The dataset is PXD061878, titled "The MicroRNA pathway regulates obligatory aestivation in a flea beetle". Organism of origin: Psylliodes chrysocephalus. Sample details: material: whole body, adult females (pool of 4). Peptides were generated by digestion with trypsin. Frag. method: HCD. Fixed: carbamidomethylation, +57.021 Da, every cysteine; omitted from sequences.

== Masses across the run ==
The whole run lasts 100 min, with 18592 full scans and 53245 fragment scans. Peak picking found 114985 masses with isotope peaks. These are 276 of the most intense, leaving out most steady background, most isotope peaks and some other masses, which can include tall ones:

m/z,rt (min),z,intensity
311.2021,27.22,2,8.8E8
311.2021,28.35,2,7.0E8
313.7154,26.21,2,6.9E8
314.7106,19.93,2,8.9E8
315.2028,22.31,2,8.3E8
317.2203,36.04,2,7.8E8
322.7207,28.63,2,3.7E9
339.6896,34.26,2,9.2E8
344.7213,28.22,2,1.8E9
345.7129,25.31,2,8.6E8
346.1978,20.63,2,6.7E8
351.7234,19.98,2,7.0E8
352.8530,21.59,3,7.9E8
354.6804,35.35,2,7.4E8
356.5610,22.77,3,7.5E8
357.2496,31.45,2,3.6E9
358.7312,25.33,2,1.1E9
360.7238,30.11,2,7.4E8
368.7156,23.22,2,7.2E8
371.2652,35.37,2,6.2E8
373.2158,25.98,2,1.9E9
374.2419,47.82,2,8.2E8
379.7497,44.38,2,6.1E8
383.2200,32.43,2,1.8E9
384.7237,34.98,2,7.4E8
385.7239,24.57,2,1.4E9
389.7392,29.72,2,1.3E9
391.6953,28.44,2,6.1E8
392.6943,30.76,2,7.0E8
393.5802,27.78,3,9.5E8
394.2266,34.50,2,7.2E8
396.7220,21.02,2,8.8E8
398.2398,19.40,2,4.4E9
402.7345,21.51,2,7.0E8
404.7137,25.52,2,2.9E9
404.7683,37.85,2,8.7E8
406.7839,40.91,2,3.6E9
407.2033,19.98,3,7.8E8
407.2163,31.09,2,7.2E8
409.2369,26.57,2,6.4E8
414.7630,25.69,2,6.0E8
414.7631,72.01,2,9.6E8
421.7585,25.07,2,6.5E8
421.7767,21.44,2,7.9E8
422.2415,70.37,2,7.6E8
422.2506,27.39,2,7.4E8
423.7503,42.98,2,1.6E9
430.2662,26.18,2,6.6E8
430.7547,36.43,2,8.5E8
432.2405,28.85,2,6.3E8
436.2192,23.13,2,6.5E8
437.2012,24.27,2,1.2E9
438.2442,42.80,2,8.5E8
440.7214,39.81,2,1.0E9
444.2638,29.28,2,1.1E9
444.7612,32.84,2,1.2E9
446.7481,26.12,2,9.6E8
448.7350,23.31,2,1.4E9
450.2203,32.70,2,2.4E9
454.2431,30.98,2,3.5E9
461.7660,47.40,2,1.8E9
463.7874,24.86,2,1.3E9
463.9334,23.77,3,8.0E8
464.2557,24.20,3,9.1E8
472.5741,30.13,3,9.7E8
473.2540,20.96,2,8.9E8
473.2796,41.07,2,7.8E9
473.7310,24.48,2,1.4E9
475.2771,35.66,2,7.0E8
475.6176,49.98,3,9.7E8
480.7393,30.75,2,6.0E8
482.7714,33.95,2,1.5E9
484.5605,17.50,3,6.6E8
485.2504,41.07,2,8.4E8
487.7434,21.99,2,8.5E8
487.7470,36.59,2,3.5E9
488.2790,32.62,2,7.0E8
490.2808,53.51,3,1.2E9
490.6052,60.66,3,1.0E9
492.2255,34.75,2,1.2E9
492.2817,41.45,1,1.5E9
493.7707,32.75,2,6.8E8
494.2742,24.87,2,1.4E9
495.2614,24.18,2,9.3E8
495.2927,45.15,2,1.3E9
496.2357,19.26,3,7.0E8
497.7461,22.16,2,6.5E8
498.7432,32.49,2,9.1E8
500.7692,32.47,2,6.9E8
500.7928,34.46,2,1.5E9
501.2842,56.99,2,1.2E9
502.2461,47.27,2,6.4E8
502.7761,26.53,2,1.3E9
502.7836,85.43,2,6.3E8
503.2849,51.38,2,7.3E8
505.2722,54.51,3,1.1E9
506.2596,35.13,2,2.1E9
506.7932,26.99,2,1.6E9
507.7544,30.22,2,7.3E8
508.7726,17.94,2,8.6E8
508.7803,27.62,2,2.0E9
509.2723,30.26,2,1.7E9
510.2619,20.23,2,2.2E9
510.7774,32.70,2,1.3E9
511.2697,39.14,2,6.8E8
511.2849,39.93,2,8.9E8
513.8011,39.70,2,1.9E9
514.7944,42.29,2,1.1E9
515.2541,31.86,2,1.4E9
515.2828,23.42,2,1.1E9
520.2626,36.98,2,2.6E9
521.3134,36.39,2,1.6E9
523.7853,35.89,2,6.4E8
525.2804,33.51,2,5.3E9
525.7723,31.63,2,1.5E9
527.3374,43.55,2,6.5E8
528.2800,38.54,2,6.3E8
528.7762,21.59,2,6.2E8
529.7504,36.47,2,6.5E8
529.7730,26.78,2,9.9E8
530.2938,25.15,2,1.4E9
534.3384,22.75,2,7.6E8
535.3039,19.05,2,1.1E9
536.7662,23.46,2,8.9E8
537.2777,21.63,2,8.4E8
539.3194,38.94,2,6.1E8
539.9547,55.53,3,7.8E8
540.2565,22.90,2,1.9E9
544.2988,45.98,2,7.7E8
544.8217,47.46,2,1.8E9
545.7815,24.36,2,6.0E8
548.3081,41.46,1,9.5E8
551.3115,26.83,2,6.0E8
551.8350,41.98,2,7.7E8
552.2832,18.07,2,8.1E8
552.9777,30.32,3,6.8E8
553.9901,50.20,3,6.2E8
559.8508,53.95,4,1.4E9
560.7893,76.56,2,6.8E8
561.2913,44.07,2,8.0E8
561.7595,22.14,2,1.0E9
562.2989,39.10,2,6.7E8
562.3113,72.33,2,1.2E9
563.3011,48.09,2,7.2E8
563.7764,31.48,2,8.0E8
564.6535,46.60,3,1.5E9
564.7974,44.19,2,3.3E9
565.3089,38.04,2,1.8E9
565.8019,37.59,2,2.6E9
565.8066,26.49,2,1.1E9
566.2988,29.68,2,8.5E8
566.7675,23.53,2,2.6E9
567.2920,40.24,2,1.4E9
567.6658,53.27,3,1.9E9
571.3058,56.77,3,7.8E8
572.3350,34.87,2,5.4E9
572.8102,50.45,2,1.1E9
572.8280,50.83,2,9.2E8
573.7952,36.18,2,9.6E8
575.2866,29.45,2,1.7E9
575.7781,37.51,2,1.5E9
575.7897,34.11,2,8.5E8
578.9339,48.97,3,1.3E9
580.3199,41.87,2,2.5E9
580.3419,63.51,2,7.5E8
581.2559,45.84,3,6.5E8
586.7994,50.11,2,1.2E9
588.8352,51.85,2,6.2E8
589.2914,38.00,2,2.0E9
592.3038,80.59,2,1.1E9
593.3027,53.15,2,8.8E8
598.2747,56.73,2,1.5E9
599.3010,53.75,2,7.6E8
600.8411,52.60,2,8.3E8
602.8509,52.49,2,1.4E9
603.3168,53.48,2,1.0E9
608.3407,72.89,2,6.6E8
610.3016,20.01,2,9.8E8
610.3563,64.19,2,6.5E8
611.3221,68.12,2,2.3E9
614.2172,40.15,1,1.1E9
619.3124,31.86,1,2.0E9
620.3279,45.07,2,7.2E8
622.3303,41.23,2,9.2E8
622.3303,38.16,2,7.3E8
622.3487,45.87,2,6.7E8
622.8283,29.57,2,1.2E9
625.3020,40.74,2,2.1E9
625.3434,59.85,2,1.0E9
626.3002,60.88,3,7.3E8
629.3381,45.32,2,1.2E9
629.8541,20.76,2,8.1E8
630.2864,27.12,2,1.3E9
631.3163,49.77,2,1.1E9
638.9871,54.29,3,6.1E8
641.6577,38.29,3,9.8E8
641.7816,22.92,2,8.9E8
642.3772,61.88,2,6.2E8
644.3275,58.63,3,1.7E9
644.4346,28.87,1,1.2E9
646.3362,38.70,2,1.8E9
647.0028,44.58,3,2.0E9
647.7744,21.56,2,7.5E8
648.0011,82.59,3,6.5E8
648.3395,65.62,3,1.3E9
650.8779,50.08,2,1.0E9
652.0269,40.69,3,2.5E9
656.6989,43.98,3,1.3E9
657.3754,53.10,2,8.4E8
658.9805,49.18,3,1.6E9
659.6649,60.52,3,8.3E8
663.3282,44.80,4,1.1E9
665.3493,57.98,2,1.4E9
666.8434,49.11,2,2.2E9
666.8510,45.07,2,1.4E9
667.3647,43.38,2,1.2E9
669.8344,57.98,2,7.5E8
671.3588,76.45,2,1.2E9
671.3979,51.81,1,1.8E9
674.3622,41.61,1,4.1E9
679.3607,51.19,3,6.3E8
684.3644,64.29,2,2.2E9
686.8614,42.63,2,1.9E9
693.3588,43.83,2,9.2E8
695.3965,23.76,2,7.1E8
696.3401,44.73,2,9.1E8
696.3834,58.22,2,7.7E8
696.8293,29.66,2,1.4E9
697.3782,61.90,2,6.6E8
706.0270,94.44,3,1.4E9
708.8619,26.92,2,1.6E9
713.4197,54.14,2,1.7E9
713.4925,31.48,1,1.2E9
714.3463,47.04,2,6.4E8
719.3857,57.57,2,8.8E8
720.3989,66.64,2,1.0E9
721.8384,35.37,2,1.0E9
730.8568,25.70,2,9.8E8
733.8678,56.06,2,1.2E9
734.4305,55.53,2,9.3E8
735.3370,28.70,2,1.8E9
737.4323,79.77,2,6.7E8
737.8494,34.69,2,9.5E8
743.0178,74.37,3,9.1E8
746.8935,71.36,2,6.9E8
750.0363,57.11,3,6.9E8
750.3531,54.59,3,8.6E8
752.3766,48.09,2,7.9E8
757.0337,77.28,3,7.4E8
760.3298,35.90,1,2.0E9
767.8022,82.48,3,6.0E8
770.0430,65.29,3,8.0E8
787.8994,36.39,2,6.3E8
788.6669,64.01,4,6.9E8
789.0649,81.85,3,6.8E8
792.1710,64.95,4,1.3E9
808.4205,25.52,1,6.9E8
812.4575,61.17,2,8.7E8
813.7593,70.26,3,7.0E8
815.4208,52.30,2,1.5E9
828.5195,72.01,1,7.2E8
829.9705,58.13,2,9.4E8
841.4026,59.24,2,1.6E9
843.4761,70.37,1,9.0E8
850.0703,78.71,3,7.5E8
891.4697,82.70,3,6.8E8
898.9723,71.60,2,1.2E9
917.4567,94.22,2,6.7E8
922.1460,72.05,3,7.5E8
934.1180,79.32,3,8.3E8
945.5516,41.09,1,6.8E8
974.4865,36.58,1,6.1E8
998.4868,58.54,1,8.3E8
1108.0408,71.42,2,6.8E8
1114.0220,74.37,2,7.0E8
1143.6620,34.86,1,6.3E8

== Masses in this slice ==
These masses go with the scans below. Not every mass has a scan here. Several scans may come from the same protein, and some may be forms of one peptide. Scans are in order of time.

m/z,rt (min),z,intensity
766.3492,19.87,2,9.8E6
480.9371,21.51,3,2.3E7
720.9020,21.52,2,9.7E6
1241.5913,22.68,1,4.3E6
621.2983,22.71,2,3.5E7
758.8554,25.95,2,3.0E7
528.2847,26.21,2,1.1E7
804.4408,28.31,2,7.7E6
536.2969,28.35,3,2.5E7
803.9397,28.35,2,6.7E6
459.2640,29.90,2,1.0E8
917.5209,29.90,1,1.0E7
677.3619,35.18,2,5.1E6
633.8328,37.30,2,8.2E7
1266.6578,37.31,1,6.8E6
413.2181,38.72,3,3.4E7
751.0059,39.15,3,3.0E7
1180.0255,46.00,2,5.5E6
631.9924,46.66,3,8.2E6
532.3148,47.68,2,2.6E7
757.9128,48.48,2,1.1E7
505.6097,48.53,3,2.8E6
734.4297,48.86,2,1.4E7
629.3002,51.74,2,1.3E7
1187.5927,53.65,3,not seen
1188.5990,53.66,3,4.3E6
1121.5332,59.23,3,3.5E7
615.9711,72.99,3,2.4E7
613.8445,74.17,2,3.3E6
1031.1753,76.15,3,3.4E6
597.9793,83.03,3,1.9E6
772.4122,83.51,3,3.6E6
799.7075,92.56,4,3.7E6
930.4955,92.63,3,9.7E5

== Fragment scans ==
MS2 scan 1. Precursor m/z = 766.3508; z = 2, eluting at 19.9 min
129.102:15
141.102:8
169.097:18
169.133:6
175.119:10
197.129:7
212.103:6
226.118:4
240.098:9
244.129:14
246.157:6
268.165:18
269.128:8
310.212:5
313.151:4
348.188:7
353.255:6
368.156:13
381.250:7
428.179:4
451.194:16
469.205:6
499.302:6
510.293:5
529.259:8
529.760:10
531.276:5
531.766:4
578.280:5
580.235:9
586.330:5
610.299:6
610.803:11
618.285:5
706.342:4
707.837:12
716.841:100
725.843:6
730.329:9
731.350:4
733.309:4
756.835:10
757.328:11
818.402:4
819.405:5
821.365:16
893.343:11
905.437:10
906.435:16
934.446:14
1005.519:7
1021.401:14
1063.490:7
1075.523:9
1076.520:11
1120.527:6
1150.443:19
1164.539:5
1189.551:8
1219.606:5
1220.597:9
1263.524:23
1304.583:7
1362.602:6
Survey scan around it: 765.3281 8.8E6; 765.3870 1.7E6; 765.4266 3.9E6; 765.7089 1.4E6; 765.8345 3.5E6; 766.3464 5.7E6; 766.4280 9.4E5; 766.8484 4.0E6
Rank 1: (pyro)-QQQTEIDQTESNK
Confidence: firm
Peaks accounted for:
348.188: y_3 +SNK
578.280: y_5 +TE
706.342: y_6 +Q
821.365: y_7 +D
934.446: y_8 +I
1063.490: y_9 +E
1164.539: y_10 +T
240.098: b_2 +(pyro)-QQ
368.156: b_3 +Q
469.205: b_4 +T
129.102: y_1-H2O
244.129: y_2-NH3
451.194: b_4-H2O
580.235: b_5-H2O
212.103: a_2

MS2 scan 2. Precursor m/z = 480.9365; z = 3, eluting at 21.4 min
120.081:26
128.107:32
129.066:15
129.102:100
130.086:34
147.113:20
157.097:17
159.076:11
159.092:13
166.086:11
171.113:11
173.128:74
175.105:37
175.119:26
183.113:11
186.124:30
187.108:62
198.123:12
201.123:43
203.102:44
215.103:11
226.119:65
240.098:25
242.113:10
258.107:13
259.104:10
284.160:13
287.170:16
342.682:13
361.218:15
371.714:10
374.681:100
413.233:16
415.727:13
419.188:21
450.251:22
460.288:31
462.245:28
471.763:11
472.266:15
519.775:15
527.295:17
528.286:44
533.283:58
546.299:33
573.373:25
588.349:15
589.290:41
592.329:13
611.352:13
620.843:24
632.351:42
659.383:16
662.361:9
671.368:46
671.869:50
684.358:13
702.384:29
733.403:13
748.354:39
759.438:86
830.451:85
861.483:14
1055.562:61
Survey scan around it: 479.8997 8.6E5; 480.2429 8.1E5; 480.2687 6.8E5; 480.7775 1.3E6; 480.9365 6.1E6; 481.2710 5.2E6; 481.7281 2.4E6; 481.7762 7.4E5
Rank 1: VTGKPQPTVAWTR
Confidence: firm
Peaks accounted for:
175.119: y_1 +R
462.245: y_3 +WT
533.283: y_4 +A
632.351: y_5 +V
733.403: y_6 +T
830.451: y_7 +P
415.727: y_7²⁺
1055.562: y_9 +PQ
528.286: y_9²⁺
592.329: y_10²⁺ +K
620.843: y_11²⁺ +G
671.368: y_12²⁺ +T
201.123: b_2 +VT
611.352: b_6
519.775: y_9-NH3²⁺
662.361: y_12-H2O²⁺
183.113: b_2-H2O
173.128: a_2
287.170: int TGK
159.092: W immonium
671.869: y_12²⁺ M+1
Probably co-isolated: TTGEIVSVR, charge 2, m/z 481.27; its peaks: b_2 203.102, y_3 361.218, y_4 460.288, y_5 573.373, y_7 759.438

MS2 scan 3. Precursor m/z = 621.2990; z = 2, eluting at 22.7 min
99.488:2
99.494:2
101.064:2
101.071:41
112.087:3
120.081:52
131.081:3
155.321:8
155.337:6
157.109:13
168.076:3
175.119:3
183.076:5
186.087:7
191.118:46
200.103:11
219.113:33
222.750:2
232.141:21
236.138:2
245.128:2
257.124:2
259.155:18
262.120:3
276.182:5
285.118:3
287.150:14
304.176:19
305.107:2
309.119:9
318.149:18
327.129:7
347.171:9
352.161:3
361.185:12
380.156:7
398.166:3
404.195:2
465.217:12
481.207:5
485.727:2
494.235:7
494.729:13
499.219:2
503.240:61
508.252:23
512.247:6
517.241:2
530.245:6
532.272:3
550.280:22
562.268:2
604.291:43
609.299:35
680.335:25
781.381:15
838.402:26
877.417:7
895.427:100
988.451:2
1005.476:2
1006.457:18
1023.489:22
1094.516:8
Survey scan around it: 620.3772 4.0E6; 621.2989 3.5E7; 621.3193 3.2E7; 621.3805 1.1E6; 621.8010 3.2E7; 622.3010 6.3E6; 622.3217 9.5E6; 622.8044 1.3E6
Rank 1: FAQGGTATFEGR
Confidence: firm
Peaks accounted for:
175.119: y_1 +R
232.141: y_2 +G
361.185: y_3 +E
508.252: y_4 +F
609.299: y_5 +T
680.335: y_6 +A
781.381: y_7 +T
838.402: y_8 +G
895.427: y_9 +G
1023.489: y_10 +Q
512.247: y_10²⁺
1094.516: y_11 +A
219.113: b_2 +FA
347.171: b_3 +Q
404.195: b_4 +G
562.268: b_6 +GT
157.109: y_1-H2O
877.417: y_9-H2O
1005.476: y_10-H2O
1006.457: y_10-NH3
503.240: y_10-H2O²⁺
191.118: a_2
186.087: int QG
200.103: int AQ
257.124: int AQG
101.071: Q immonium
112.087: R-NH3 immonium
120.081: F immonium

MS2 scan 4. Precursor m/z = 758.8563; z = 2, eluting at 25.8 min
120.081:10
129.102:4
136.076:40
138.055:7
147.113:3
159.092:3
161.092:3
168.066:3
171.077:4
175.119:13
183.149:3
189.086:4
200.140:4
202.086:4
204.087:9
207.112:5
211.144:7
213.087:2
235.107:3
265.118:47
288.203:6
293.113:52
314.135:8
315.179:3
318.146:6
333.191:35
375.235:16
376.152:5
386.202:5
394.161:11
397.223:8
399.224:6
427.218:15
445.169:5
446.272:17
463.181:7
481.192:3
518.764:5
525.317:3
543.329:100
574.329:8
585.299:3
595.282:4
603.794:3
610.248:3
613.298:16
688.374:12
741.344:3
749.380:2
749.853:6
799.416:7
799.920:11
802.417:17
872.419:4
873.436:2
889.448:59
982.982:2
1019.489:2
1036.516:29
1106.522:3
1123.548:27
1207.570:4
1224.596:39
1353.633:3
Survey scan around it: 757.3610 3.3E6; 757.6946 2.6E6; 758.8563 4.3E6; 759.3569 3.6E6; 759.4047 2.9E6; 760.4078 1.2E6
Rank 1: YETSFSNNQASLR
Confidence: firm
Peaks accounted for:
175.119: y_1 +R
288.203: y_2 +L
375.235: y_3 +S
446.272: y_4 +A
574.329: y_5 +Q
688.374: y_6 +N
802.417: y_7 +N
889.448: y_8 +S
1036.516: y_9 +F
518.764: y_9²⁺
1123.548: y_10 +S
1224.596: y_11 +T
1353.633: y_12 +E
293.113: b_2 +YE
394.161: b_3 +T
481.192: b_4 +S
872.419: y_8-NH3
1019.489: y_9-NH3
1106.522: y_10-NH3
1207.570: y_11-NH3
603.794: y_11-H2O²⁺
376.152: b_3-H2O
463.181: b_4-H2O
610.248: b_5-H2O
265.118: a_2
749.853: p-H2O²⁺
161.092: int TS-CO
171.077: int TS-H2O
189.086: int TS
207.112: int SF-CO
235.107: int SF
120.081: F immonium
136.076: Y immonium

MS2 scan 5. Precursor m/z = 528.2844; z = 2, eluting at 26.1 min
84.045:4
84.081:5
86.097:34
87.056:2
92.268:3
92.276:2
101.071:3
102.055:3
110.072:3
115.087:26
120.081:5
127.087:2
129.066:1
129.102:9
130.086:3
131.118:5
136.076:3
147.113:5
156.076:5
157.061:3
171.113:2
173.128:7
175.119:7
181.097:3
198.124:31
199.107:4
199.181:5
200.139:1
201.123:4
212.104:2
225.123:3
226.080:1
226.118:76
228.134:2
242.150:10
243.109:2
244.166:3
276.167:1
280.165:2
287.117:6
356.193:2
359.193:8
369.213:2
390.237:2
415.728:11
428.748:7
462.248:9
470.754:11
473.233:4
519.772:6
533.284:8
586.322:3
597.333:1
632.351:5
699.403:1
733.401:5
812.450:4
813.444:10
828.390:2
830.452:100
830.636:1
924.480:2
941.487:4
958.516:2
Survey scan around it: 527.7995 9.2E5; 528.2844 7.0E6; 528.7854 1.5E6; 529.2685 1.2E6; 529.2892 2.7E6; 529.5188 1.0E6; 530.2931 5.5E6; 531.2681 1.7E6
Against scan 2, this peptide measures about 385.23 Da lighter. Shared peaks include scan 2's y_1, y_3, y_4, y_5, y_6, y_7 and y_7²⁺. Moved by the same mass: scan 2's b_6 to 226.118 (b_2 here).
Rank 1: PQPTVAWTR
Confidence: firm
Peaks accounted for:
175.119: y_1 +R
276.167: y_2 +T
462.248: y_3 +W
533.284: y_4 +A
632.351: y_5 +V
733.401: y_6 +T
830.452: y_7 +P
415.728: y_7²⁺
958.516: y_8 +Q
226.118: b_2 +PQ
812.450: y_7-H2O
941.487: y_8-NH3
470.754: y_8-H2O²⁺
198.124: a_2
519.772: p-NH3²⁺
171.113: int VA
173.128: int TV-CO
181.097: int PT-H2O
199.107: int PT
201.123: int TV
369.213: int PTVA
84.045: Q-NH3 immonium
101.071: Q immonium

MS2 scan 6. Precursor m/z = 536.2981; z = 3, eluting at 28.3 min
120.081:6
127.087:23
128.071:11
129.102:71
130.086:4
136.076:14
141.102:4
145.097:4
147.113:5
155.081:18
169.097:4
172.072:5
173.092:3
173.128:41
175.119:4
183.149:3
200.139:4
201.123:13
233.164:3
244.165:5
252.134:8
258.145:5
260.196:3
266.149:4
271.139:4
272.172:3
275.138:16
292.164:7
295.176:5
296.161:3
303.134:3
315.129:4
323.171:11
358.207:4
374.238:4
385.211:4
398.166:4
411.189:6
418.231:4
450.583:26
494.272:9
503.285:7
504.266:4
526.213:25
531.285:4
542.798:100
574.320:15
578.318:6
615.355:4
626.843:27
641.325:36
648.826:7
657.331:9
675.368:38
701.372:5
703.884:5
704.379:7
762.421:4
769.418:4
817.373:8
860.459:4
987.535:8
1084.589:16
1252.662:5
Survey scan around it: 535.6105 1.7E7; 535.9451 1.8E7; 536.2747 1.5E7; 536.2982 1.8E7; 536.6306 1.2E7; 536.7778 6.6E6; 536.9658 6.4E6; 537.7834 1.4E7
Rank 1: SLGPPAPPQFSQKPR
Confidence: good
Peaks accounted for:
175.119: y_1 +R
272.172: y_2 +P
615.355: y_5 +SQK
762.421: y_6 +F
987.535: y_8 +PQ
494.272: y_8²⁺
1084.589: y_9 +P
542.798: y_9²⁺
578.318: y_10²⁺ +A
626.843: y_11²⁺ +P
675.368: y_12²⁺ +P
450.583: y_12³⁺
703.884: y_13²⁺ +G
201.123: b_2 +SL
258.145: b_3 +G
173.128: a_2
127.087: int GP-CO
141.102: int PA-CO
155.081: int GP
169.097: int PA
252.134: int GPP
266.149: int PPA
323.171: int PPQ
120.081: F immonium
704.379: y_13²⁺ M+1
Probably co-isolated: YKPPTDDLTAENLK, charge 3, m/z 535.61; its peaks: y_1 147.113, y_2 260.196, b_2 292.164, y_3 374.238, y_4 503.285, y_5 574.320, b_7 817.373

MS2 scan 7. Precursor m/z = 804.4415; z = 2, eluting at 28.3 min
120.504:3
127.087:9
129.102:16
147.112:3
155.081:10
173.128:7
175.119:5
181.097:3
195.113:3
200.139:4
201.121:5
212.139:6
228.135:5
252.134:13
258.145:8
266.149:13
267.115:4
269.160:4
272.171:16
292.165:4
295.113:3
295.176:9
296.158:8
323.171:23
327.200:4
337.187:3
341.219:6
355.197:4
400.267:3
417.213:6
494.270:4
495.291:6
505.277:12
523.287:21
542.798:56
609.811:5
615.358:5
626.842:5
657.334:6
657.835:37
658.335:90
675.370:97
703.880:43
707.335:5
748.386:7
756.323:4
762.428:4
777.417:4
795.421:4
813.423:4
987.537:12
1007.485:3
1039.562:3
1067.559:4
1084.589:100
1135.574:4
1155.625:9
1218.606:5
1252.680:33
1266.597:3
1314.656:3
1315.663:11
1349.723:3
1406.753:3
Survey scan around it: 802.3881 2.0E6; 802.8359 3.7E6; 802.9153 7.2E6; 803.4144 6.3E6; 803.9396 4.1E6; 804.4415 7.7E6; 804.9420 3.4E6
Rank 1: SLGPPAPPQFSQKPR isolated at M+1
Confidence: firm
Peaks accounted for:
175.119: y_1 +R
272.171: y_2 +P
400.267: y_3 +K
615.358: y_5 +SQ
762.428: y_6 +F
987.537: y_8 +PQ
494.270: y_8²⁺
1084.589: y_9 +P
542.798: y_9²⁺
1155.625: y_10 +A
1252.680: y_11 +P
626.842: y_11²⁺
1349.723: y_12 +P
675.370: y_12²⁺
1406.753: y_13 +G
703.880: y_13²⁺
201.121: b_2 +SL
258.145: b_3 +G
355.197: b_4 +P
523.287: b_6 +PA
1067.559: y_9-NH3
337.187: b_4-H2O
505.277: b_6-H2O
173.128: a_2
327.200: a_4
495.291: a_6
795.421: p-NH3²⁺
127.087: int GP-CO
155.081: int GP
195.113: int PP
252.134: int GPP
266.149: int PPA
323.171: int PPQ

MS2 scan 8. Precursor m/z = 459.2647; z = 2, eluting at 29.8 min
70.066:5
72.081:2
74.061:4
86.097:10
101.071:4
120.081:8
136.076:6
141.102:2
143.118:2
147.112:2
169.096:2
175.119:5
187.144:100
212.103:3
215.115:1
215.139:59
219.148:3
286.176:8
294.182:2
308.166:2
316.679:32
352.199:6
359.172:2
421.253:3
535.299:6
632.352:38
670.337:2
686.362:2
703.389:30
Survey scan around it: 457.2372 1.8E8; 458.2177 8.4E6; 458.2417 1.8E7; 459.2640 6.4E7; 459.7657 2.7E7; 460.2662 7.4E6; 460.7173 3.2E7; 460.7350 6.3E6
Rank 1: TLAPNFVR
Confidence: firm
Peaks accounted for:
175.119: y_1 +R
421.253: y_3 +FV
535.299: y_4 +N
632.352: y_5 +P
316.679: y_5²⁺
703.389: y_6 +A
352.199: y_6²⁺
215.139: b_2 +TL
286.176: b_3 +A
308.166: y_5-NH3²⁺
686.362: y_6-NH3
74.061: a_1
187.144: a_2
141.102: int AP-CO
169.096: int AP
212.103: int PN
359.172: int PNF
70.066: P immonium
72.081: V immonium
86.097: L/I immonium
120.081: F immonium

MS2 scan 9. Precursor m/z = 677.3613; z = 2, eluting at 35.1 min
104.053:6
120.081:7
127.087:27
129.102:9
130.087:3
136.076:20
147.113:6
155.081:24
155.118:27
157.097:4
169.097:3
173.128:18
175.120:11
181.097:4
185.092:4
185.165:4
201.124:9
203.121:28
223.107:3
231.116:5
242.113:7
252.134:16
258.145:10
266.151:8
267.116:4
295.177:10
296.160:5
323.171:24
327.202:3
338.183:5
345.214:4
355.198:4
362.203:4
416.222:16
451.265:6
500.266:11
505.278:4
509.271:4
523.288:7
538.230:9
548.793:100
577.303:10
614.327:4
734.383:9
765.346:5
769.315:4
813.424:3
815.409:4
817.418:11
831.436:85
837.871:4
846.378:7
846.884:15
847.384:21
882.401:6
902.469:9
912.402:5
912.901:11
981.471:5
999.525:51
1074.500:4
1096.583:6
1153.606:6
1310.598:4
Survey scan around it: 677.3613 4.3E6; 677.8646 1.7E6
Against scan 6, the neutral mass is about 253.16 Da lighter. Recurring here: scan 6's b_2 and b_3. Shifted by that mass, divided by the ion's charge: scan 6's y_8 to 734.383 (y_6 here), y_9 to 831.436 (y_7 here), y_9²⁺ to 416.222 (y_7²⁺ here), y_11²⁺ to 500.266 (y_9²⁺ here), y_12²⁺ to 548.793 (y_10²⁺ here).
Rank 1: SLGPPAPPQFSQK
Confidence: firm
Peaks accounted for:
147.113: y_1 +K
362.203: y_3 +SQ
509.271: y_4 +F
734.383: y_6 +PQ
831.436: y_7 +P
416.222: y_7²⁺
902.469: y_8 +A
999.525: y_9 +P
500.266: y_9²⁺
1096.583: y_10 +P
548.793: y_10²⁺
1153.606: y_11 +G
577.303: y_11²⁺
201.124: b_2 +SL
258.145: b_3 +G
355.198: b_4 +P
523.288: b_6 +PA
129.102: y_1-H2O
130.087: y_1-NH3
813.424: y_7-H2O
505.278: b_6-H2O
173.128: a_2
327.202: a_4
127.087: int GP-CO
155.081: int GP
169.097: int PA
252.134: int GPP
266.151: int PPA
323.171: int PPQ
120.081: F immonium

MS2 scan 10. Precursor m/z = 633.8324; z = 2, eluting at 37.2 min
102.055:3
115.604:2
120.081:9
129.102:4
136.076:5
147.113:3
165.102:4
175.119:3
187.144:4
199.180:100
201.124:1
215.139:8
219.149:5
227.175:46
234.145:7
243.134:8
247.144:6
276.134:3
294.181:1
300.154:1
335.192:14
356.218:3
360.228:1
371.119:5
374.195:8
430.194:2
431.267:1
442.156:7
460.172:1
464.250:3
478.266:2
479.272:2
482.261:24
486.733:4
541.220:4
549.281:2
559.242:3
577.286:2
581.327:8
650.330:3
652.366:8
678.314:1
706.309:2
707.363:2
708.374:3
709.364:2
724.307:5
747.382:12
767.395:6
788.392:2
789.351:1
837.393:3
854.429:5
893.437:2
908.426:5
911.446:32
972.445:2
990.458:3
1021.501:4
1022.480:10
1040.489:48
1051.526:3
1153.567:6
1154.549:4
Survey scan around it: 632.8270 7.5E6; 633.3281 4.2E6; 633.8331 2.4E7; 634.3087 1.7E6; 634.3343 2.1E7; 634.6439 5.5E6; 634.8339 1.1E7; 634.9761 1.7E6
Rank 1: LLEGSDAVFTSK
Confidence: firm
Peaks accounted for:
147.113: y_1 +K
234.145: y_2 +S
335.192: y_3 +T
482.261: y_4 +F
581.327: y_5 +V
652.366: y_6 +A
767.395: y_7 +D
854.429: y_8 +S
911.446: y_9 +G
1040.489: y_10 +E
1153.567: y_11 +L
577.286: y_11²⁺
227.175: b_2 +LL
356.218: b_3 +E
129.102: y_1-H2O
464.250: y_4-H2O
837.393: y_8-NH3
893.437: y_9-H2O
1022.480: y_10-H2O
199.180: a_2
215.139: int LE-CO
219.149: int VF-CO
243.134: int LE
247.144: int VF
300.154: int LEG
102.055: E immonium
120.081: F immonium

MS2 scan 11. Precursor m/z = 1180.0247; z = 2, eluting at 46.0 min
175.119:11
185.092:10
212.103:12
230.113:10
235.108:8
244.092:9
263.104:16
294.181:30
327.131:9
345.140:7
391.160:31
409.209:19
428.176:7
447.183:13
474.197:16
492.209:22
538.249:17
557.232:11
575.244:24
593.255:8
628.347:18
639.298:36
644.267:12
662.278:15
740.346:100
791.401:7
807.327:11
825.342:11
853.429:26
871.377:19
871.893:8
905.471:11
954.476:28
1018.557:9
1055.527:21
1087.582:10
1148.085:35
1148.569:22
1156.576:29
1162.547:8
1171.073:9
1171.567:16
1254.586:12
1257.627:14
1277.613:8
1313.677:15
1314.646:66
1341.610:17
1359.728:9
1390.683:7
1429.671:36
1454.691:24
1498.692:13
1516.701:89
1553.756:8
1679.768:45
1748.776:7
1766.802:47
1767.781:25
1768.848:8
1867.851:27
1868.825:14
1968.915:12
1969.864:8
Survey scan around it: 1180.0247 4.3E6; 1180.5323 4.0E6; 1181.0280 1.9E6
Rank 1: FDQTTSYSN(deam)GTTTTITTEDFK
Confidence: firm
Peaks accounted for:
294.181: y_2 +FK
409.209: y_3 +D
538.249: y_4 +E
639.298: y_5 +T
740.346: y_6 +T
853.429: y_7 +I
954.476: y_8 +T
1055.527: y_9 +T
1156.576: y_10 +T
1257.627: y_11 +T
1314.646: y_12 +G
1429.671: y_13 +N(deam)
1516.701: y_14 +S
1679.768: y_15 +Y
1766.802: y_16 +S
1867.851: y_17 +T
1968.915: y_18 +T
263.104: b_2 +FD
391.160: b_3 +Q
492.209: b_4 +T
593.255: b_5 +T
1498.692: y_14-H2O
1748.776: y_16-H2O
474.197: b_4-H2O
575.244: b_5-H2O
662.278: b_6-H2O
825.342: b_7-H2O
235.108: a_2
212.103: int QT-H2O
230.113: int QT
244.092: int DQ
327.131: int DQT-H2O
345.140: int DQT

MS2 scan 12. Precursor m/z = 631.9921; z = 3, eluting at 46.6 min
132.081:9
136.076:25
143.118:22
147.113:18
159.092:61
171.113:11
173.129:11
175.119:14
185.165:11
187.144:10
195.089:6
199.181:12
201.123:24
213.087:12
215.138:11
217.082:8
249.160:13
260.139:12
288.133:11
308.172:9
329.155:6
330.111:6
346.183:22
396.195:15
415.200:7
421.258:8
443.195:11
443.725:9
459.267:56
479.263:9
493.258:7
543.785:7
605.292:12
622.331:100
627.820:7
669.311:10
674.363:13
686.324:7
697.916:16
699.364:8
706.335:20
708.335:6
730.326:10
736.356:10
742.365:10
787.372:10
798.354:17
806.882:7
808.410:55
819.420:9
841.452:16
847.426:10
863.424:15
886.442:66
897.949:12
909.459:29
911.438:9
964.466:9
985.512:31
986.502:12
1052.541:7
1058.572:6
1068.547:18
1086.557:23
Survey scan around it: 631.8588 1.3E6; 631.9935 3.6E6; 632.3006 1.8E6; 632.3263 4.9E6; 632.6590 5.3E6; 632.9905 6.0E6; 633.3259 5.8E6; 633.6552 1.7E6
Rank 1: VTGRPYPDVTWYINGR
Confidence: firm
Peaks accounted for:
175.119: y_1 +R
346.183: y_3 +NG
459.267: y_4 +I
622.331: y_5 +Y
808.410: y_6 +W
909.459: y_7 +T
847.426: y_14²⁺
897.949: y_15²⁺ +T
201.123: b_2 +VT
674.363: b_6
886.442: b_8 +PD
443.725: b_8²⁺
985.512: b_9 +V
493.258: b_9²⁺
1086.557: b_10 +T
543.785: b_10²⁺
329.155: y_3-NH3
396.195: y_6-NH3²⁺
1068.547: b_10-H2O
627.820: b_11-H2O²⁺
173.129: a_2
213.087: int PD
260.139: int TW-CO
288.133: int TW
136.076: Y immonium
159.092: W immonium

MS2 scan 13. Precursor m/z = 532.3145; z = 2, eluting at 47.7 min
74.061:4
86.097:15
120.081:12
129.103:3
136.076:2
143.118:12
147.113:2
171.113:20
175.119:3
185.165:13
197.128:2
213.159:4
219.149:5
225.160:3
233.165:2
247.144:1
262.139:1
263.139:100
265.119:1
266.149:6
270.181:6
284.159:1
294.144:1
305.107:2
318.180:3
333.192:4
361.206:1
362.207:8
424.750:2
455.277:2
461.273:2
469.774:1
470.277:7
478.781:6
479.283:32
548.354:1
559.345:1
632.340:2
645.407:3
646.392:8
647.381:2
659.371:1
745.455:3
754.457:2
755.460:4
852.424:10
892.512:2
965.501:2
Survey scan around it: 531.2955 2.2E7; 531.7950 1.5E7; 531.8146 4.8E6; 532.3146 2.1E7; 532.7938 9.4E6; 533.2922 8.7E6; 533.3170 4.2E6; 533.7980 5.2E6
Rank 1: GIFVSVVVDK isolated at M+1
Confidence: good
Peaks accounted for:
147.113: y_1 +K
262.139: y_2 +D
361.206: y_3 +V
559.345: y_5 +VV
892.512: y_8 +FVS
171.113: b_2 +GI
318.180: b_3 +F
129.103: y_1-H2O
143.118: a_2
86.097: L/I immonium
120.081: F immonium

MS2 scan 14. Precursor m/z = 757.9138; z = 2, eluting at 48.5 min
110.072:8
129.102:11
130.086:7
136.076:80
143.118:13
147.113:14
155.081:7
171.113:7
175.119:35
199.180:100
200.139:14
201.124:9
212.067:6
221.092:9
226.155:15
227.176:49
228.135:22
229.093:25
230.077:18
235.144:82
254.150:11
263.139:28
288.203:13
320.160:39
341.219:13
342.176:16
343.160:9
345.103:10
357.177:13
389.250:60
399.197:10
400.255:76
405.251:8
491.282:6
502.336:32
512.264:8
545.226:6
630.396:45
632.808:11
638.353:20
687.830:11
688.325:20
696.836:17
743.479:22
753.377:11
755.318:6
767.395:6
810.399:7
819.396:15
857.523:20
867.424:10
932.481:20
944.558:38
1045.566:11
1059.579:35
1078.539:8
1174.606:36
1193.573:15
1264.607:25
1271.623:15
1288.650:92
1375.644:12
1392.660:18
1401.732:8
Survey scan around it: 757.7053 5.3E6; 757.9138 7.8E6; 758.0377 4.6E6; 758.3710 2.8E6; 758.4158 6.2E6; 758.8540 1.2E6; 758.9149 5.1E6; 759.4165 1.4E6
Rank 1: ILNDDSNLQITIR
Confidence: firm
Peaks accounted for:
175.119: y_1 +R
288.203: y_2 +I
389.250: y_3 +T
502.336: y_4 +I
630.396: y_5 +Q
743.479: y_6 +L
857.523: y_7 +N
944.558: y_8 +S
1059.579: y_9 +D
1174.606: y_10 +D
1288.650: y_11 +N
1401.732: y_12 +L
227.176: b_2 +IL
341.219: b_3 +N
1271.623: y_11-NH3
755.318: b_7-NH3
867.424: b_8-H2O
199.180: a_2
200.139: int LN-CO
228.135: int LN
230.077: int ND
343.160: int LND
345.103: int NDD

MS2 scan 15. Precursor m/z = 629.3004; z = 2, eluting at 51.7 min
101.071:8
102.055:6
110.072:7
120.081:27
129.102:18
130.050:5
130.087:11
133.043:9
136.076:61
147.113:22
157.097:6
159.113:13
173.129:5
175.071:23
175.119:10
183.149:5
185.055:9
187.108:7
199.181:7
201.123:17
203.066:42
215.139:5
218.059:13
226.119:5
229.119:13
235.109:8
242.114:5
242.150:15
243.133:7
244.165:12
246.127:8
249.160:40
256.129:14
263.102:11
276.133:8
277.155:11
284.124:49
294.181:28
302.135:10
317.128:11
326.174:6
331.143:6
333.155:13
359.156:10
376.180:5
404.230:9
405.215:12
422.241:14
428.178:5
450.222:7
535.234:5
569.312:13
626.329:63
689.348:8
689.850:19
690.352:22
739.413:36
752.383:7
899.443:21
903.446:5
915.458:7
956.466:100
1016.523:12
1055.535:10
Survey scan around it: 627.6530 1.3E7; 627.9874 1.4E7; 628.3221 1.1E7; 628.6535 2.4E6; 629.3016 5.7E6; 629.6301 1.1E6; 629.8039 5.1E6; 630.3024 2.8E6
Rank 1: DSVGCIGFQFK
Confidence: firm
Peaks accounted for:
147.113: y_1 +K
294.181: y_2 +F
422.241: y_3 +Q
569.312: y_4 +F
626.329: y_5 +G
739.413: y_6 +I
899.443: y_7 +C
450.222: y_7²⁺
956.466: y_8 +G
1055.535: y_9 +V
203.066: b_2 +DS
302.135: b_3 +V
359.156: b_4 +G
129.102: y_1-H2O
130.087: y_1-NH3
277.155: y_2-NH3
404.230: y_3-H2O
405.215: y_3-NH3
185.055: b_2-H2O
284.124: b_3-H2O
175.071: a_2
157.097: int VG
159.113: int SV-CO
187.108: int SV
218.059: int GC
276.133: int FQ
317.128: int VGC
331.143: int GCI
333.155: int GFQ
101.071: Q immonium
120.081: F immonium
133.043: C(cam) immonium

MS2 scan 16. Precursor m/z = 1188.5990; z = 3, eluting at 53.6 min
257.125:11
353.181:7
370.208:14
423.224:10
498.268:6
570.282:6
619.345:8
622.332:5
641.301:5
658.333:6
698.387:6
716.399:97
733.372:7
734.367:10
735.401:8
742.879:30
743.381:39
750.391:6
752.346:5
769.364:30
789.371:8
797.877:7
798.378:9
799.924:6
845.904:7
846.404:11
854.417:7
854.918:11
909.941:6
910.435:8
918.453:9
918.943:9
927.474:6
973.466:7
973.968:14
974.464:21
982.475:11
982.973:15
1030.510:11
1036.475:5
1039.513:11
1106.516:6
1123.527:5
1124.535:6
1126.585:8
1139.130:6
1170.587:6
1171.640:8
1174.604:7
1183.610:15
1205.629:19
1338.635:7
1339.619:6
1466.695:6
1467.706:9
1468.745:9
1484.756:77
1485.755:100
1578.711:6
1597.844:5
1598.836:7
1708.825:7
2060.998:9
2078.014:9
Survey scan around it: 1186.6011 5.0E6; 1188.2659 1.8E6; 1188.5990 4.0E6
Rank 1: QVTGHVQGGQMSQQQLQQIPGFGPNAQPPVFEK isolated at M+3
Confidence: speculative
Could also be: QVTGHVQGGQMSQQQ(deam)LQQIPGFGPNAQPPVFEK isolated at M+2 (speculative); QVTGHVQGGQMSQQQLQ(deam)QIPGFGPNAQPPVFEK isolated at M+2 (speculative); QVTGHVQGGQMSQQQLQQ(deam)IPGFGPNAQPPVFEK isolated at M+2 (speculative)
Either deamidation, or the instrument picked a heavier isotope.
Peaks accounted for (first sequence):
423.224: y_3 +FEK
619.345: y_5 +PV
716.399: y_6 +P
1126.585: y_10
1183.610: y_11 +G
1484.756: y_14 +PGF
742.879: y_14²⁺
1597.844: y_15 +I
927.474: y_17²⁺ +QQ
622.332: b_6
750.391: b_7 +Q
1123.527: b_11
1338.635: b_13 +SQ
1466.695: b_14 +Q
797.877: b_15²⁺ +Q
854.417: b_16²⁺ +L
918.453: b_17²⁺ +Q
982.475: b_18²⁺ +Q
698.387: y_6-H2O
734.367: y_14-NH3²⁺
733.372: b_7-NH3
1106.516: b_11-NH3
789.371: b_15-NH3²⁺
845.904: b_16-NH3²⁺
909.941: b_17-NH3²⁺
973.466: b_18-H2O²⁺
973.968: b_18-NH3²⁺
1030.510: b_19-NH3²⁺
257.125: int QQ
370.208: int QQL
498.268: int QQQL
743.381: y_14²⁺ M+1
798.378: b_15²⁺ M+1
846.404: b_16-NH3²⁺ M+1
854.918: b_16²⁺ M+1
910.435: b_17-NH3²⁺ M+1
974.464: b_18-NH3²⁺ M+1
982.973: b_18²⁺ M+1
1124.535: b_11 M+1
1467.706: b_14 M+1
1485.755: y_14 M+1
1598.836: y_15 M+1

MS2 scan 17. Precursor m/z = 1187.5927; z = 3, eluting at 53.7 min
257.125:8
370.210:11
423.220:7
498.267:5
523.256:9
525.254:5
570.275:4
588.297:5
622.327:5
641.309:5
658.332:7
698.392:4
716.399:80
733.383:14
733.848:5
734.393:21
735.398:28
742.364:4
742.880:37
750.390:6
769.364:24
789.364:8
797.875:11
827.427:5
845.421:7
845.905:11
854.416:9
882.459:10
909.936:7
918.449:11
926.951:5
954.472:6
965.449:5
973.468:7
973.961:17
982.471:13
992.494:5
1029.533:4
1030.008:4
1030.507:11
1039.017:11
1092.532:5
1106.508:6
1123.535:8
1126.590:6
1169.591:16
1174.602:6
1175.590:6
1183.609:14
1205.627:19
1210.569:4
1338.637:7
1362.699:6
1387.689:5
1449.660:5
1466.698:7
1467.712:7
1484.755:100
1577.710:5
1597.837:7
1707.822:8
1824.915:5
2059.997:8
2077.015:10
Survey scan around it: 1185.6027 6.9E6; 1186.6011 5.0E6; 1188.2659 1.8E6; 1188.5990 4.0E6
Rank 1: QVTGHVQGGQMSQQQLQQIPGFGPNAQPPVFEK
Confidence: firm
Peaks accounted for:
423.220: y_3 +FEK
716.399: y_6 +PPV
1029.533: y_9 +NAQ
1126.590: y_10 +P
1183.609: y_11 +G
1387.689: y_13 +GF
1484.755: y_14 +P
742.880: y_14²⁺
1597.837: y_15 +I
523.256: b_5
622.327: b_6 +V
750.390: b_7 +Q
992.494: b_10 +GGQ
1123.535: b_11 +M
1210.569: b_12 +S
1338.637: b_13 +Q
1466.698: b_14 +Q
733.848: b_14²⁺
797.875: b_15²⁺ +Q
1707.822: b_16 +L
854.416: b_16²⁺
918.449: b_17²⁺ +Q
982.471: b_18²⁺ +Q
2077.015: b_19 +I
1039.017: b_19²⁺
698.392: y_6-H2O
827.427: y_7-NH3
1467.712: y_14-NH3
1106.508: b_11-NH3
1449.660: b_14-NH3
1577.710: b_15-NH3
789.364: b_15-NH3²⁺
845.421: b_16-H2O²⁺
845.905: b_16-NH3²⁺
909.936: b_17-NH3²⁺
973.468: b_18-H2O²⁺
973.961: b_18-NH3²⁺
2059.997: b_19-NH3
1030.008: b_19-H2O²⁺
1030.507: b_19-NH3²⁺
257.125: int QQ
370.210: int QQL
498.267: int QQQL

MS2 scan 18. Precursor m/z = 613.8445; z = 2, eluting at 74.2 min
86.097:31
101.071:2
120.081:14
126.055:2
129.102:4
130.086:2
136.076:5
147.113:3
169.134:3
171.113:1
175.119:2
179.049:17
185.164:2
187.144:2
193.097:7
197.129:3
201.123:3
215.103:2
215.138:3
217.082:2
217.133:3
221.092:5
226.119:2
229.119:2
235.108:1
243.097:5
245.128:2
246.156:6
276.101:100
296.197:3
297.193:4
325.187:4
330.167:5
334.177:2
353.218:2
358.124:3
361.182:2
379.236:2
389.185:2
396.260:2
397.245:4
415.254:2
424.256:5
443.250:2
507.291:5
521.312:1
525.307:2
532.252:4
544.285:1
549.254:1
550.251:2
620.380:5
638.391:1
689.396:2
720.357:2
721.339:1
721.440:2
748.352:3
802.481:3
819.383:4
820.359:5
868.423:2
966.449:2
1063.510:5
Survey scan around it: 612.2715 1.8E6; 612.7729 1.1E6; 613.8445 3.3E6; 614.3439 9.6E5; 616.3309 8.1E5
Rank 1: AGPVVTITVIPC
Confidence: firm
Peaks accounted for:
179.049: y_1 +C
276.101: y_2 +P
389.185: y_3 +I
226.119: b_3 +AGP
325.187: b_4 +V
424.256: b_5 +V
525.307: b_6 +T
638.391: b_7 +I
507.291: b_6-H2O
620.380: b_7-H2O
101.071: a_2
297.193: a_4
396.260: a_5
169.134: int PV-CO
187.144: int TI-CO
197.129: int PV
201.123: int VT
215.138: int TI
296.197: int PVV
353.218: int GPVV
397.245: int PVVT
415.254: int VTIT
86.097: L/I immonium

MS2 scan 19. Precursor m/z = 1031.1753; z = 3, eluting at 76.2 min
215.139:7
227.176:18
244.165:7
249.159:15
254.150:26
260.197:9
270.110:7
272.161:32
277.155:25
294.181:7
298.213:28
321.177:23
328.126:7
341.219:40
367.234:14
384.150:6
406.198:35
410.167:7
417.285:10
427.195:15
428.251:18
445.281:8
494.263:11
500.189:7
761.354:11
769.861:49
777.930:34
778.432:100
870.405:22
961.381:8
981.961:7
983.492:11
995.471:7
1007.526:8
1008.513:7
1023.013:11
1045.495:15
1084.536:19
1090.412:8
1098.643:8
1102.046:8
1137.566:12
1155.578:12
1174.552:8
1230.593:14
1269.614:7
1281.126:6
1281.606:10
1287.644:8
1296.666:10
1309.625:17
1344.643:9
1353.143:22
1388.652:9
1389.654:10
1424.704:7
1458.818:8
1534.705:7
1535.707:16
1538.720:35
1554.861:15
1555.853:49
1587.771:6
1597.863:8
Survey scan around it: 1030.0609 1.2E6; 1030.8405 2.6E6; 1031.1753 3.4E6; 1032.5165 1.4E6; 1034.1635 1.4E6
Rank 1: AVTISGTGEAITQCIYHICNVMLESPPK isolated at M+2
Confidence: firm
Peaks accounted for:
244.165: y_2 +PK
341.219: y_3 +P
428.251: y_4 +S
1174.552: y_10
1287.644: y_11 +I
1424.704: y_12 +H
1587.771: y_13 +Y
1045.495: y_17²⁺
1102.046: y_18²⁺ +I
1137.566: y_19²⁺ +A
1230.593: y_21²⁺ +GE
1281.126: y_22²⁺ +T
1309.625: y_23²⁺ +G
1353.143: y_24²⁺ +S
272.161: b_3 +AVT
1389.654: b_14
1344.643: y_24-NH3²⁺
254.150: b_3-H2O
367.234: b_4-H2O

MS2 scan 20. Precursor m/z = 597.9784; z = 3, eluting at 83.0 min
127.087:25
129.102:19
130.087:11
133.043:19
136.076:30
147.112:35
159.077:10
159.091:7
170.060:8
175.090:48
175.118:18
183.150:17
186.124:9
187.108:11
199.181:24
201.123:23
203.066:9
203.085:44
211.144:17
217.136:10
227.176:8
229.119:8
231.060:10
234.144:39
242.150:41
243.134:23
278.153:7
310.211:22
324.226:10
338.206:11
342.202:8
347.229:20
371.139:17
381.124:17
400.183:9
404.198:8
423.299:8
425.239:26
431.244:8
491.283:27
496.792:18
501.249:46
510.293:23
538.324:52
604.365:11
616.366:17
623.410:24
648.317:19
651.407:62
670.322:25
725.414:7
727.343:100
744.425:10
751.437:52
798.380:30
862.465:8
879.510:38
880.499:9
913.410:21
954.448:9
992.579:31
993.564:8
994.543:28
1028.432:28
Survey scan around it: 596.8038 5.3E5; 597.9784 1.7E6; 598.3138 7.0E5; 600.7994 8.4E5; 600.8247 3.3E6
Rank 1: LPIVDLLDDAGCYLSK
Confidence: firm
Peaks accounted for:
147.112: y_1 +K
234.144: y_2 +S
347.229: y_3 +L
510.293: y_4 +Y
670.322: y_5 +C
727.343: y_6 +G
798.380: y_7 +A
913.410: y_8 +D
1028.432: y_9 +D
211.144: b_2 +LP
324.226: b_3 +I
423.299: b_4 +V
538.324: b_5 +D
651.407: b_6 +L
879.510: b_8 +LD
994.543: b_9 +D
129.102: y_1-H2O
130.087: y_1-NH3
183.150: a_2
623.410: a_6
199.181: int LL-CO
201.123: int LS
203.066: int DD-CO
227.176: int LL
229.119: int DL
231.060: int DD
310.211: int PIV
342.202: int DLL
381.124: int GCY
425.239: int PIVD
133.043: C(cam) immonium
136.076: Y immonium

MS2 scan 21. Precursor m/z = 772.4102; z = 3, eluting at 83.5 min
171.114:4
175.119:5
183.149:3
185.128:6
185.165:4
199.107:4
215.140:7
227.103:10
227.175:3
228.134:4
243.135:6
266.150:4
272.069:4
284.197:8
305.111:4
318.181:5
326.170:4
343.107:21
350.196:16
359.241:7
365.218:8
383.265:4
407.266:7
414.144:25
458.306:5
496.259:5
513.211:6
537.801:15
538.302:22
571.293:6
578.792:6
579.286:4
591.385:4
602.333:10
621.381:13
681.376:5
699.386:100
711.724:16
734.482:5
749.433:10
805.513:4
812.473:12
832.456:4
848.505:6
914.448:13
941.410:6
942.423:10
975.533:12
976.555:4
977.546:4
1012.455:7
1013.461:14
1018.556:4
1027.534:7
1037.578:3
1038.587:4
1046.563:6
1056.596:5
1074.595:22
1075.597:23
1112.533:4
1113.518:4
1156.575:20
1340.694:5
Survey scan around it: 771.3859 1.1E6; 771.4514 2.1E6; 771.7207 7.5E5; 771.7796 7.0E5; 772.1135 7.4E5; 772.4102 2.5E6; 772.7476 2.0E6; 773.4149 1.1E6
Rank 1: LGLVTDDAELELAYLPPAVMGK
Confidence: firm
Peaks accounted for:
602.333: y_6
699.386: y_7 +P
350.196: y_7²⁺
812.473: y_8 +L
975.533: y_9 +Y
1046.563: y_10 +A
171.114: b_2 +LG
284.197: b_3 +L
383.265: b_4 +V
914.448: b_9
1027.534: b_10 +L
1156.575: b_11 +E
1340.694: b_13 +LA
266.150: int PPA
365.218: int PPAV
496.259: int PPAVM

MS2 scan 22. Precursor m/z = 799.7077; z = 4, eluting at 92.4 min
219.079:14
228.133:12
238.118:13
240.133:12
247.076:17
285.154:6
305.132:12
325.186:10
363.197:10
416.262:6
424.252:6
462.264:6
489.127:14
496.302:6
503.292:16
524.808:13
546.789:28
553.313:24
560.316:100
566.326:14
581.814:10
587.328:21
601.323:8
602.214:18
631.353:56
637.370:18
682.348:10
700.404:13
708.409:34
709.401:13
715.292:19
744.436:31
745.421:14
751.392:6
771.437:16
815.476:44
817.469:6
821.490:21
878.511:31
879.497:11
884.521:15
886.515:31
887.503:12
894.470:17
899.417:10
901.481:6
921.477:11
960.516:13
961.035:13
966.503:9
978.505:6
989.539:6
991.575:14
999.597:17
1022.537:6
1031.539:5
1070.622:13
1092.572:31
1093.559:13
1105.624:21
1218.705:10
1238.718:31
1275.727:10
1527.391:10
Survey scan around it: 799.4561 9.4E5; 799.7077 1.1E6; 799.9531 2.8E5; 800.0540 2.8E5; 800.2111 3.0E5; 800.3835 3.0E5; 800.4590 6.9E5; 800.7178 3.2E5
Rank 1: NPLAGLAALGLGGLGPTAAGGLNPAALAALAGSQLR isolated at M+1
Confidence: fair
Could also be: NPLAGLAALGLGGLGPTAAGGLN(deam)PAALAALAGSQLR (speculative)
Either deamidation, or the instrument picked a heavier isotope.
Peaks accounted for (first sequence):
416.262: y_3 +QLR
503.292: y_4 +S
560.316: y_5 +G
631.353: y_6 +A
744.436: y_7 +L
815.476: y_8 +A
886.515: y_9 +A
999.597: y_10 +L
1070.622: y_11 +A
1238.718: y_13 +PA
325.186: b_3 +NPL
566.326: b_6 +AGL
637.370: b_7 +A
708.409: b_8 +A
821.490: b_9 +L
878.511: b_10 +G
991.575: b_11 +L
1105.624: b_13 +GG
1218.705: b_14 +L
1275.727: b_15 +G
817.469: y_18-NH3²⁺
228.133: int LN
240.133: int PAA
285.154: int GLN
424.252: int PAALA

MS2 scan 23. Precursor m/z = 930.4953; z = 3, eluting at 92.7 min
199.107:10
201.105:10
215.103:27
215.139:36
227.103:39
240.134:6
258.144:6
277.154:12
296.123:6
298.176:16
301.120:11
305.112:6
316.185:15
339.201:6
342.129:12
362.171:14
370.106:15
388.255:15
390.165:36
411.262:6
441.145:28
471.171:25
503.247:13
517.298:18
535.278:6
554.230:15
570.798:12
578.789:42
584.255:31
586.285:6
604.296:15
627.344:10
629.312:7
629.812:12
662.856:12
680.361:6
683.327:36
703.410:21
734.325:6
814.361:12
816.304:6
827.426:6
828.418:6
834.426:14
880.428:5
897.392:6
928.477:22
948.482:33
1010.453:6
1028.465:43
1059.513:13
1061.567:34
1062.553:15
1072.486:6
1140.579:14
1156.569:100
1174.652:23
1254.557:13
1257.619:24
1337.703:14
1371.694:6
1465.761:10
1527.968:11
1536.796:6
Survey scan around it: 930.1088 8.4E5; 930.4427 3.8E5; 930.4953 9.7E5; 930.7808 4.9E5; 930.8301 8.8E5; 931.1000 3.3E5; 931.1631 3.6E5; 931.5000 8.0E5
Rank 1: TITISGNPDAVALAQYLINMSVELQK
Confidence: firm
Peaks accounted for:
388.255: y_3 +LQK
517.298: y_4 +E
703.410: y_6 +SV
834.426: y_7 +M
948.482: y_8 +N
1061.567: y_9 +I
1174.652: y_10 +L
1337.703: y_11 +Y
1465.761: y_12 +Q
1536.796: y_13 +A
215.139: b_2 +TI
316.185: b_3 +T
1140.579: b_12
258.144: y_2-NH3
298.176: b_3-H2O
411.262: b_4-H2O

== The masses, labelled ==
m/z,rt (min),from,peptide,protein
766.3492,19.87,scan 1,(pyro)-QQQTEIDQTESNK,Titin (A0A9P0D1M7)
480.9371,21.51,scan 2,VTGKPQPTVAWTR,Titin (A0A9P0D1M7)
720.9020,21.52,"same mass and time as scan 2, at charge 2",VTGKPQPTVAWTR,Titin (A0A9P0D1M7)
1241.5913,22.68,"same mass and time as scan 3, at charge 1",FAQGGTATFEGR,Titin (A0A9P0D1M7)
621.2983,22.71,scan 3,FAQGGTATFEGR,Titin (A0A9P0D1M7)
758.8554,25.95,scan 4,YETSFSNNQASLR,Titin (A0A9P0D1M7)
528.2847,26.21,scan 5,PQPTVAWTR,Titin (A0A9P0D1M7)
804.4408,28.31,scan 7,SLGPPAPPQFSQKPR isolated at M+1,Titin (A0A9P0D1M7)
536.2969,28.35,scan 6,SLGPPAPPQFSQKPR,Titin (A0A9P0D1M7)
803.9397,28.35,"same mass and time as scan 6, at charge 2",SLGPPAPPQFSQKPR,Titin (A0A9P0D1M7)
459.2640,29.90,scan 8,TLAPNFVR,Titin (A0A9P0D1M7)
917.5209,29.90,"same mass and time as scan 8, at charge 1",TLAPNFVR,Titin (A0A9P0D1M7)
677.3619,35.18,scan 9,SLGPPAPPQFSQK,Titin (A0A9P0D1M7)
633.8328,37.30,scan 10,LLEGSDAVFTSK,Titin (A0A9P0D1M7)
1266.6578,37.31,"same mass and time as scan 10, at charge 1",LLEGSDAVFTSK,Titin (A0A9P0D1M7)
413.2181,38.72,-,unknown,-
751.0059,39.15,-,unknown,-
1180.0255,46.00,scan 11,FDQTTSYSN(deam)GTTTTITTEDFK,Titin (A0A9P0D1M7)
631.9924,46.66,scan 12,VTGRPYPDVTWYINGR,Titin (A0A9P0D1M7)
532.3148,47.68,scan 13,GIFVSVVVDK isolated at M+1,PDZ domain-containing protein (A0A9P0CIG3)
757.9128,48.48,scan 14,ILNDDSNLQITIR,K Homology domain-containing protein (A0A9P0CK32)
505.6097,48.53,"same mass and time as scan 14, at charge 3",ILNDDSNLQITIR,K Homology domain-containing protein (A0A9P0CK32)
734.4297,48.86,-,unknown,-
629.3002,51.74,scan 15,DSVGCIGFQFK,PDZ domain-containing protein (A0A9P0CIG3)
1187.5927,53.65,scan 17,QVTGHVQGGQMSQQQLQQIPGFGPNAQPPVFEK,Titin (A0A9P0D1M7)
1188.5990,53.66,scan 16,QVTGHVQGGQMSQQQLQQIPGFGPNAQPPVFEK isolated at M+3 (only a guess),"Titin (A0A9P0D1M7), if the peptide is right"
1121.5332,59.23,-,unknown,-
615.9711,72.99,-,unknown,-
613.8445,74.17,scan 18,AGPVVTITVIPC,PDZ domain-containing protein (A0A9P0CIG3)
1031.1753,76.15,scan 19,AVTISGTGEAITQCIYHICNVMLESPPK isolated at M+2,K Homology domain-containing protein (A0A9P0CK32)
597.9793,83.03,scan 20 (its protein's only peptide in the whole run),LPIVDLLDDAGCYLSK,isoleucine--tRNA ligase (A0A9P0GEB1) (rests on one peptide)
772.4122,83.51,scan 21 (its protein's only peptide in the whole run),LGLVTDDAELELAYLPPAVMGK,DUF4776 domain-containing protein (A0A9P0CJW3) (rests on one peptide)
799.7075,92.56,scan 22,NPLAGLAALGLGGLGPTAAGGLNPAALAALAGSQLR isolated at M+1 (uncertain),K Homology domain-containing protein (A0A9P0CK32)
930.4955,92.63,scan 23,TITISGNPDAVALAQYLINMSVELQK,K Homology domain-containing protein (A0A9P0CK32)

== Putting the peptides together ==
- Scans 1, 2, 3, 4, 5, 6, 7, 8, 9, 10, 11, 12 and 17: 12 peptides of Titin (PSYICH_LOCUS13344, A0A9P0D1M7). These scans cover residues 33-65, 72-96, 166-186, 223-237, 241-252, 276-288, 336-356 and 375-390 of its 4818 residues. Scan 16 may belong here too.
- Scans 13, 15 and 18: 3 peptides of PDZ domain-containing protein (PSYICH_LOCUS1453, A0A9P0CIG3). These scans cover residues 147-156, 216-226 and 273-284 of its 310 residues.
- Scans 14, 19, 22 and 23: 4 peptides of K Homology domain-containing protein (PSYICH_LOCUS3038, A0A9P0CK32). These scans cover residues 9-21, 148-175, 219-254 and 316-341 of its 451 residues.